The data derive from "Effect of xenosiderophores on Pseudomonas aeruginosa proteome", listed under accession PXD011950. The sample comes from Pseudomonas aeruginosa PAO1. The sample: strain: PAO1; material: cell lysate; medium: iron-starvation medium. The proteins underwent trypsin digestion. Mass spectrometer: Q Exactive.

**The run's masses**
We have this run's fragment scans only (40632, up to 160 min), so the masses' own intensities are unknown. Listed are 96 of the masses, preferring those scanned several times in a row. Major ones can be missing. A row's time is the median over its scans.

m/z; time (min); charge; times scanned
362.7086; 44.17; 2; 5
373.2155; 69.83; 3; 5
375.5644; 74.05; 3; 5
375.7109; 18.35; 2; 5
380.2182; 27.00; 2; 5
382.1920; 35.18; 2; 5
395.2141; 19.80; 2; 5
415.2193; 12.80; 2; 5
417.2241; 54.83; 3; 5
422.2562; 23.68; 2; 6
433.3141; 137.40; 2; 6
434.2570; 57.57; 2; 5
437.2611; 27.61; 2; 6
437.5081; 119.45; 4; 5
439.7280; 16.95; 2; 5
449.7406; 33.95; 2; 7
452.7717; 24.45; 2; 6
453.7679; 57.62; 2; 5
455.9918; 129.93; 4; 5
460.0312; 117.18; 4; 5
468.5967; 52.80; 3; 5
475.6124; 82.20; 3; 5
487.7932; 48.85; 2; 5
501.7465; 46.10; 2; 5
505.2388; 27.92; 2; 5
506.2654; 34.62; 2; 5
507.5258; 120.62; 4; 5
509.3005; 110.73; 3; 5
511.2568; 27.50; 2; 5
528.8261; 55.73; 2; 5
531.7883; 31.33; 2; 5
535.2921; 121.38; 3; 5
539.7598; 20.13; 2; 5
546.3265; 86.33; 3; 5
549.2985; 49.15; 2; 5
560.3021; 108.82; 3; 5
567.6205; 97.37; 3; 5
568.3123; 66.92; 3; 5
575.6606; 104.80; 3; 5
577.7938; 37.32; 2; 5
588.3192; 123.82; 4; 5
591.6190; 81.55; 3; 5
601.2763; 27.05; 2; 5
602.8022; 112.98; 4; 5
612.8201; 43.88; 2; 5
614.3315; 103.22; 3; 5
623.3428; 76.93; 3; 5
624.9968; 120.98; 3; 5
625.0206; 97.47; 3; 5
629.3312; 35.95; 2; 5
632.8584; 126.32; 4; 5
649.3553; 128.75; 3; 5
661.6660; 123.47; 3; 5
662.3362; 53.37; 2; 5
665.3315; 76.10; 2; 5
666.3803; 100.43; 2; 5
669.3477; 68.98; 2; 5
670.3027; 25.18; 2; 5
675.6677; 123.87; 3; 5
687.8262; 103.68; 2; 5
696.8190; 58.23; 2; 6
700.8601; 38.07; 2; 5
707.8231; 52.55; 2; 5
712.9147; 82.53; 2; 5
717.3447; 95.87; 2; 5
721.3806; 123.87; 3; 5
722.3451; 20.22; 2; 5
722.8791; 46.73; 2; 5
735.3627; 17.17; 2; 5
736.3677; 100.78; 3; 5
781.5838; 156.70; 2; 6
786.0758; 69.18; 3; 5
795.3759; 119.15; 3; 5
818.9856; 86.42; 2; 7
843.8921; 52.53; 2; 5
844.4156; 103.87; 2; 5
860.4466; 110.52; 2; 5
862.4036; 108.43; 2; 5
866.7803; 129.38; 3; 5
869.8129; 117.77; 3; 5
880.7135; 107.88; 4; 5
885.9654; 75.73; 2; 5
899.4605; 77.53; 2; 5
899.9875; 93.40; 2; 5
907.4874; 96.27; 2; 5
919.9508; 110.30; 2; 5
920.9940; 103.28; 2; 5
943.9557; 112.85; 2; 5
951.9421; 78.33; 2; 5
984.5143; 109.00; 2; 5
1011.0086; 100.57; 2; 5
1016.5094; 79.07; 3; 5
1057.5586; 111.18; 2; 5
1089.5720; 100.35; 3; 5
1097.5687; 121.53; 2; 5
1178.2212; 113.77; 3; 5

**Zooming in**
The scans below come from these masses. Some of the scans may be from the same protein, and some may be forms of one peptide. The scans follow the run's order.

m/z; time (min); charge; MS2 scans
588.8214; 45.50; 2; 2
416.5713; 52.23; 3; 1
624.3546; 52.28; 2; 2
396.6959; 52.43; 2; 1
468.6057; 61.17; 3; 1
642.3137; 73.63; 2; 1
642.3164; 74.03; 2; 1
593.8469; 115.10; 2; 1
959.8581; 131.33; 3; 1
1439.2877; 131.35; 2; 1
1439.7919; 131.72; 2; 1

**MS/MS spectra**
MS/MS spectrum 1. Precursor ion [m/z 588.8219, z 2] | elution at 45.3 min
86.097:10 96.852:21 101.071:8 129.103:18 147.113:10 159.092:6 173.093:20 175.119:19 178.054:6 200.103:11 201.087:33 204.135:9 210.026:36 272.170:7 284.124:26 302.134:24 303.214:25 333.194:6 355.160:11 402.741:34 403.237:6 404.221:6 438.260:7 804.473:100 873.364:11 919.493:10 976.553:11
Top hit: AETAPYLQKR
Probability correct: 99%
Marked peaks:
immonium L/I	86.097
immonium Q	101.071
a2	173.093
y1	175.119
b2	201.087
b3-H2O	284.124
b3	302.134
y2	303.214
b4-H2O	355.160
y6++	402.741
y7++	438.260
y6	804.473
y8	976.553

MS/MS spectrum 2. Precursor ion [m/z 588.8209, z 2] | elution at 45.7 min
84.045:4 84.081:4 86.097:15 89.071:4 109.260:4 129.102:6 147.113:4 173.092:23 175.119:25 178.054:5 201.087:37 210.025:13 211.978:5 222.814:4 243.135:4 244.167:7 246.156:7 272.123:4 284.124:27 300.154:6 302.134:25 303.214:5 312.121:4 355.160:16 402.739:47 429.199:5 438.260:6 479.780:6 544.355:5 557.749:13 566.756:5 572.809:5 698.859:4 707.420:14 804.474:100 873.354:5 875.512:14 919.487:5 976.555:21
Same precursor as scan 1 and at about the same time. The peaks in common include that scan's b2, b3, y1, y2, y6, y6++, y7++ and y8.
Top hit: AETAPYLQKR
Probability correct: 99%
Marked peaks:
immonium E-H2O	84.045
immonium K-NH3	84.081
immonium L/I	86.097
a2	173.092
y1	175.119
b2	201.087
b3-H2O	284.124
b3	302.134
y2	303.214
b4-H2O	355.160
y6++	402.739
y7++	438.260
y8-H2O++	479.780
y4	544.355
y5	707.420
y6	804.474
y7	875.512
y8	976.555

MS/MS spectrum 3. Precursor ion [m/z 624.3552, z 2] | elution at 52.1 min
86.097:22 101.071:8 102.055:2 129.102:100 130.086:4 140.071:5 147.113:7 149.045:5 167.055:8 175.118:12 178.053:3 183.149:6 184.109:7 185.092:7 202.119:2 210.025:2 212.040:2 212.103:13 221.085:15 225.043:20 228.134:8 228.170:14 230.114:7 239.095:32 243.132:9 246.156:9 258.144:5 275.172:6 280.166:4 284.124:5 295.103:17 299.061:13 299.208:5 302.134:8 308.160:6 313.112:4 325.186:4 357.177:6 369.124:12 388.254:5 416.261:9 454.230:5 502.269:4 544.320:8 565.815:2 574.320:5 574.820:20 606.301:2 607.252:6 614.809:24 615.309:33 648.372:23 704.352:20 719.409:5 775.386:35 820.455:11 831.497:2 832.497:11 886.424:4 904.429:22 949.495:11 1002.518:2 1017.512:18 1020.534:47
Top hit: VKAETAPYLQK
Probability correct: 99%
Marked peaks:
immonium L/I	86.097
immonium Q	101.071
immonium E	102.055
y1-H2O	129.102
y1-NH3	130.086
y1	147.113
b2	228.170
y2-NH3	258.144
y2	275.172
AET-H2O internal	284.124
b3	299.208
AET internal	302.134
y3	388.254
PYLQ internal	502.269
y10-H2O++	565.815
y10++	574.820
y5	648.372
y6	719.409
y7	820.455
y8	949.495
y9-H2O	1002.518
y9	1020.534
Probably mixed in: QTLEAC(+57.02)QAVAR [z=2] - y1 175.118, b2 230.114, y2 246.156, y4 416.261, y5 544.320, y6 704.352, y7 775.386, y8 904.429, y9 1017.512

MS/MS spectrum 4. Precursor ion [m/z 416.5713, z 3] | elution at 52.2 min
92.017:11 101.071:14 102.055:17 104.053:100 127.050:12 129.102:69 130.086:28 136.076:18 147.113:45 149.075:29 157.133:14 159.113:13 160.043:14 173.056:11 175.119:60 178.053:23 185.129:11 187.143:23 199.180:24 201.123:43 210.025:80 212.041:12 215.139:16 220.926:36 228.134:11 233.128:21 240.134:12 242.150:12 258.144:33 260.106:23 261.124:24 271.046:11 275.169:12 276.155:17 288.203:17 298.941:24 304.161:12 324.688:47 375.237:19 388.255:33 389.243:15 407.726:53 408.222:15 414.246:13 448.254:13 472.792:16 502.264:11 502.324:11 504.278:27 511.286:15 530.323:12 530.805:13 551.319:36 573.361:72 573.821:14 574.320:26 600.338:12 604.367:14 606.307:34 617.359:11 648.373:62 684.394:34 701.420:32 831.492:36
The same neutral mass as scan 3, at another charge and at about the same time. Shared peaks include that scan's y1, y2, y3 and y5.
Top hit: VKAETAPYLQK
Probability correct: 99%
Marked peaks:
immonium Q	101.071
immonium E	102.055
y1-H2O	129.102
y1-NH3	130.086
immonium Y	136.076
y1	147.113
y2-NH3	258.144
y2	275.169
y5++	324.688
y3	388.255
y9-NH3++	502.264
b5-H2O	511.286
y4	551.319
b6	600.338
y5	648.373
Probably mixed in: MQALIEK [z=2] - b2 260.106, y2 276.155, y3 389.243, y4 502.324, y5 573.361, y6 701.420

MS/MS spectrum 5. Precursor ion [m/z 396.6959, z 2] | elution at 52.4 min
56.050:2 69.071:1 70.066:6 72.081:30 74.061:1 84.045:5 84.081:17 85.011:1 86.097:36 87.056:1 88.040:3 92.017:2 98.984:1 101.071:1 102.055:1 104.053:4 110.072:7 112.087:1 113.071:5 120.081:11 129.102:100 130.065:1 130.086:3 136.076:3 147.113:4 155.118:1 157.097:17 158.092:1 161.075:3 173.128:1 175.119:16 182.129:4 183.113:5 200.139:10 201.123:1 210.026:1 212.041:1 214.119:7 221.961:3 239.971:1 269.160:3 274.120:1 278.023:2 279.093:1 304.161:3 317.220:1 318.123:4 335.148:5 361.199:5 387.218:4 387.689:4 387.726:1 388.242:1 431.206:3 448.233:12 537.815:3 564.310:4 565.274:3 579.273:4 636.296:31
Top hit: GVGMLC(+57.02)R
Probability correct: 99%
Marked peaks:
immonium V	72.081
immonium L/I	86.097
immonium M	104.053
immonium R-NH3	112.087
a2	129.102
b2	157.097
y1-NH3	158.092
y1	175.119
b3	214.119
LC(+57.02) internal	274.120
y2-NH3	318.123
y2	335.148
parent-H2O++	387.689
y3-NH3	431.206
y3	448.233
y4	579.273
y5	636.296

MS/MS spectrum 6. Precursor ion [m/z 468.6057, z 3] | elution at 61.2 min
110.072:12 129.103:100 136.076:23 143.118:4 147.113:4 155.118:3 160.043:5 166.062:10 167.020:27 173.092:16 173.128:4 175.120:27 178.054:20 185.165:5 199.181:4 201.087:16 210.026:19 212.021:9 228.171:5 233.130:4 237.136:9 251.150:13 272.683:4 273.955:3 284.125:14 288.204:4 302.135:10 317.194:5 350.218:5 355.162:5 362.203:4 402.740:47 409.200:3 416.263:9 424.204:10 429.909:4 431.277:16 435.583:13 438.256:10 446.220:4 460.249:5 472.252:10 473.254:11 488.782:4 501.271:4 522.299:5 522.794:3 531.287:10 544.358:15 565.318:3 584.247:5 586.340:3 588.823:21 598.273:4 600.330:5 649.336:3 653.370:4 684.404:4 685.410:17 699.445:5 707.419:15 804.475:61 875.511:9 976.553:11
Relative to scan 3, the neutral mass is about 156.10 Da heavier. Recurring here: that scan's b2. Moved by the same mass: that scan's y2 to 431.277 (y3 here), y3 to 544.358 (y4 here), y5 to 804.475 (y6 here), y6 to 875.511 (y7 here), y7 to 976.553 (y8 here).
Top hit: VKAETAPYLQKR
Probability correct: 99%
Marked peaks:
immonium Y	136.076
y1	175.120
b2	228.171
y4++	272.683
AET-H2O internal	284.125
AET internal	302.135
y6++	402.740
y3	431.277
y11+++	435.583
y7++	438.256
y8++	488.782
y4	544.358
y10++	588.823
b6	600.330
y5	707.419
y6	804.475
y7	875.511
y8	976.553

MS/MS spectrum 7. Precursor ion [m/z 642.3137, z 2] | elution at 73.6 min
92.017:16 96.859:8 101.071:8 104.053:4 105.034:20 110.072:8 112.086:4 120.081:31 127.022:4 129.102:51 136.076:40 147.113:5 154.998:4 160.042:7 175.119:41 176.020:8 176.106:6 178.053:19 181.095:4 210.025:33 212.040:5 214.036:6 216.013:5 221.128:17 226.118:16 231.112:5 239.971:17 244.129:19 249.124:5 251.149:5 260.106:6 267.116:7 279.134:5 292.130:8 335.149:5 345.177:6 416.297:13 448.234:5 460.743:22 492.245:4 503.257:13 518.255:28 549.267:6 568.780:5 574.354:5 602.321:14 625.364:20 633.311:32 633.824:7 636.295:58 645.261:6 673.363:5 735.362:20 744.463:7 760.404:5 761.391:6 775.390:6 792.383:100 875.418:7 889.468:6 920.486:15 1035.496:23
Compared with scan 5, this peptide measures about 491.24 Da heavier. Shared peaks include scan 5's y1, y2, y3 and y5.
Top hit: FTDKGVGMLC(+57.02)R
Probability correct: 99%
Marked peaks:
immonium M	104.053
immonium R-NH3	112.086
immonium F	120.081
y1	175.119
a2	221.128
b2-H2O	231.112
DK internal	244.129
b2	249.124
y2	335.149
TDK internal	345.177
y3	448.234
y8++	460.743
b4	492.245
y9++	518.255
b5	549.267
y10++	568.780
parent-H2O++	633.311
y5	636.295
y6	735.362
y7	792.383
y8	920.486
y9	1035.496
Probably mixed in: MQEQQYQLNSAVAEQR [z=3] - b2 260.106, y4 503.257, y5 602.321, b5 645.261, y6 673.363

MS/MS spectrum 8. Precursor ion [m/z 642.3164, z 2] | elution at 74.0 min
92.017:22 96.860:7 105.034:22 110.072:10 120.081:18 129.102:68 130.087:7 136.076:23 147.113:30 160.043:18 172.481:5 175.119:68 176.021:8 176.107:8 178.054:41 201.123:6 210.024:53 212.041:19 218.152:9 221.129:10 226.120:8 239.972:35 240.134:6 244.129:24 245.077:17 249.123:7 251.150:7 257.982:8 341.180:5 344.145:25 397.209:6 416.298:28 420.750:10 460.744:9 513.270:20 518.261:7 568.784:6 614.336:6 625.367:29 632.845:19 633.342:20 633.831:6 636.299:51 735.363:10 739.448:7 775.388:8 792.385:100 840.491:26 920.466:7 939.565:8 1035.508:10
The same precursor as scan 7 and at about the same time. Shared peaks include scan 7's y1, y5, y6, y7, y8++, y9, y9++ and y10++.
Top hit: FTDKGVGMLC(+57.02)R
Probability correct: 99%
Marked peaks:
immonium F	120.081
y1	175.119
a2	221.129
b2	249.123
y8++	460.744
y9++	518.261
y10++	568.784
y5	636.299
y6	735.363
y7	792.385
y9	1035.508
Probably mixed in: EDVVTHLGTIAK [z=2] - y1 147.113, y2 218.152, b2 245.077, b3 344.145, y7 739.448, y8 840.491, y9 939.565

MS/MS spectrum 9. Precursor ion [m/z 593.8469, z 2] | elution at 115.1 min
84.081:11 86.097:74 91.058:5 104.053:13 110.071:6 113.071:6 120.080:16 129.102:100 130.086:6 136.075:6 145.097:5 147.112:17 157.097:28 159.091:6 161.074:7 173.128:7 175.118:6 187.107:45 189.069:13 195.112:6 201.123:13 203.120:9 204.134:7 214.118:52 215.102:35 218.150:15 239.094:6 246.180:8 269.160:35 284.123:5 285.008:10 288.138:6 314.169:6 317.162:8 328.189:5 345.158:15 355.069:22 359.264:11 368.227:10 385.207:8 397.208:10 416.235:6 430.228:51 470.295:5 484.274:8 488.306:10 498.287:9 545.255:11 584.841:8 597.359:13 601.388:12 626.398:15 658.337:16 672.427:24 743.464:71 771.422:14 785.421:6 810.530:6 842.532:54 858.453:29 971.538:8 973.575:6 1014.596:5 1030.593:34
Top hit: GVGMVAALELVK
Probability correct: 99%
Marked peaks:
immonium K-NH3	84.081
immonium L/I	86.097
immonium M	104.053
a2	129.102
y1-NH3	130.086
y1	147.112
b2	157.097
GM-CO internal	161.074
GM internal	189.069
b3	214.118
y2	246.180
VGM internal	288.138
ALE internal	314.169
a4	317.162
b4	345.158
y3	359.264
AALE internal	385.207
y4-H2O	470.295
y4	488.306
parent-H2O++	584.841
y5	601.388
y6	672.427
y7	743.464
y8	842.532
y9	973.575
y10	1030.593
Probably mixed in: DVISLLDPDAK [z=2] - b2 215.102, y2 218.150, y4 430.228, y5 545.255, y6 658.337, y7 771.422, y8 858.453, y9 971.538

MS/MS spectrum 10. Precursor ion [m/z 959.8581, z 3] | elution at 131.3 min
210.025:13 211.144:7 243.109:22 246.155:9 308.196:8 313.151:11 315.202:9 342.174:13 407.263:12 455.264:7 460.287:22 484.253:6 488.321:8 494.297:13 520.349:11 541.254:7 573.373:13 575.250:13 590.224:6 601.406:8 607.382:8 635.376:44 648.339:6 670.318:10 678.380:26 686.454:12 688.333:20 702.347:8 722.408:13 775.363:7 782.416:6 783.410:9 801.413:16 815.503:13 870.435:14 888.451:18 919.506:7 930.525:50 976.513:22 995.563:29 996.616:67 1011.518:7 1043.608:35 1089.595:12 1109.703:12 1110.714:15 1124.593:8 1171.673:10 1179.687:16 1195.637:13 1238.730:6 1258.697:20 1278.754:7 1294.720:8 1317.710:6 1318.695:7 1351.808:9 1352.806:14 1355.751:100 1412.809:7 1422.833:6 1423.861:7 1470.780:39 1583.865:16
Top hit: AVGDTMIISPPLVIDPSQIDELITLAR
Probability correct: 99%
Marked peaks:
PL internal	211.144
y2	246.155
PPL internal	308.196
PSQ internal	313.151
PPLV internal	407.263
y4	460.287
PPLVI internal	520.349
y5	573.373
b6	575.250
PPLVID internal	635.376
b7-H2O	670.318
y12++	678.380
y6	686.454
b7	688.333
b8-H2O	783.410
b8	801.413
y7	815.503
b9-H2O	870.435
b9	888.451
y8	930.525
y18++	995.563
y9	1043.608
y10	1171.673
b12	1195.637
y11	1258.697
y12	1355.751
y13	1470.780
y14	1583.865

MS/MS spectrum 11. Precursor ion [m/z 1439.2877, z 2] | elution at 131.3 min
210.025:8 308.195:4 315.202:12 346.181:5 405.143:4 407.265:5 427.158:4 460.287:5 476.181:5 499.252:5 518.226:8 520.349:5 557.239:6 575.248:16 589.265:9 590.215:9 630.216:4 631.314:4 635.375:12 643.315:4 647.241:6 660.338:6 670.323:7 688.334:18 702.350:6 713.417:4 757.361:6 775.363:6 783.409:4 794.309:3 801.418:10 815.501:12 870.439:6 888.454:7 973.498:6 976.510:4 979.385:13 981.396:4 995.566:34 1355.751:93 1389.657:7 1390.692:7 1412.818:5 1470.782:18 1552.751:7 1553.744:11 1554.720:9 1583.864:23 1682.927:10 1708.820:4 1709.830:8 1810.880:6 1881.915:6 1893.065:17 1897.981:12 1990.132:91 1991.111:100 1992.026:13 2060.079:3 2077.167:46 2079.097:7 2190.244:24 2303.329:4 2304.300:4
Same neutral mass as scan 10, at another charge and at about the same time. Recurring here: scan 10's b8, b9, y4, y7, y12, y13, y14 and y18++.
Top hit: AVGDTMIISPPLVIDPSQIDELITLAR
Probability correct: 90%
Marked peaks:
PPL internal	308.195
TMI internal	346.181
GDTM internal	405.143
PPLV internal	407.265
y4	460.287
PPLVI internal	520.349
b6-H2O	557.239
b6	575.248
PPLVID internal	635.375
a7	660.338
b7-H2O	670.323
b7	688.334
b8-H2O	783.409
b8	801.418
y7	815.501
b9-H2O	870.439
b9	888.454
y18++	995.566
y12	1355.751
y13	1470.782
y14	1583.864
y15	1682.927
y17	1893.065
y18	1990.132
y19	2077.167
y20	2190.244
y21	2303.329

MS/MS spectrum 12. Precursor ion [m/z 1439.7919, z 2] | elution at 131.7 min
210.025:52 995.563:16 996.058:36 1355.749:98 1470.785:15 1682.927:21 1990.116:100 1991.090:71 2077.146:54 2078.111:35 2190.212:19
Top hit: AVGDTMIISPPLVIDPSQIDELITLAR at M+1
Probability correct: 60%
Other contenders: none of these, 40%
Marked peaks:
y18++	995.563
y18++ isotope	996.058
y12	1355.749
y13	1470.785
y15	1682.927
y18	1990.116
y19	2077.146
y20	2190.212

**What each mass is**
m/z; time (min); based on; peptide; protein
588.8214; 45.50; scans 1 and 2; AETAPYLQKR; spuC
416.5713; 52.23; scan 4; VKAETAPYLQK; spuC
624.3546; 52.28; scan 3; VKAETAPYLQK; spuC
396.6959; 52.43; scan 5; GVGMLC(+57.02)R; spuC
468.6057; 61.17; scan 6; VKAETAPYLQKR; spuC
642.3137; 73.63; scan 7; FTDKGVGMLC(+57.02)R; spuC
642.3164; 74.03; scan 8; FTDKGVGMLC(+57.02)R; spuC
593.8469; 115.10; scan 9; GVGMVAALELVK; spuC
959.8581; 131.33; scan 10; AVGDTMIISPPLVIDPSQIDELITLAR; spuC
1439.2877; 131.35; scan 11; AVGDTMIISPPLVIDPSQIDELITLAR; spuC
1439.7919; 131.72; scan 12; AVGDTMIISPPLVIDPSQIDELITLAR at M+1 (uncertain); spuC, if the peptide is right

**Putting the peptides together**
- Scans 1, 2, 3, 4, 5, 6, 7, 8, 9, 10 and 11: 7 peptides of Putrescine--pyruvate aminotransferase (spuC, Q9I6J2). These scans cover residues 351-362, 377-388, 396-406 and 418-444 of its 456 residues. Scan 12 may belong here too.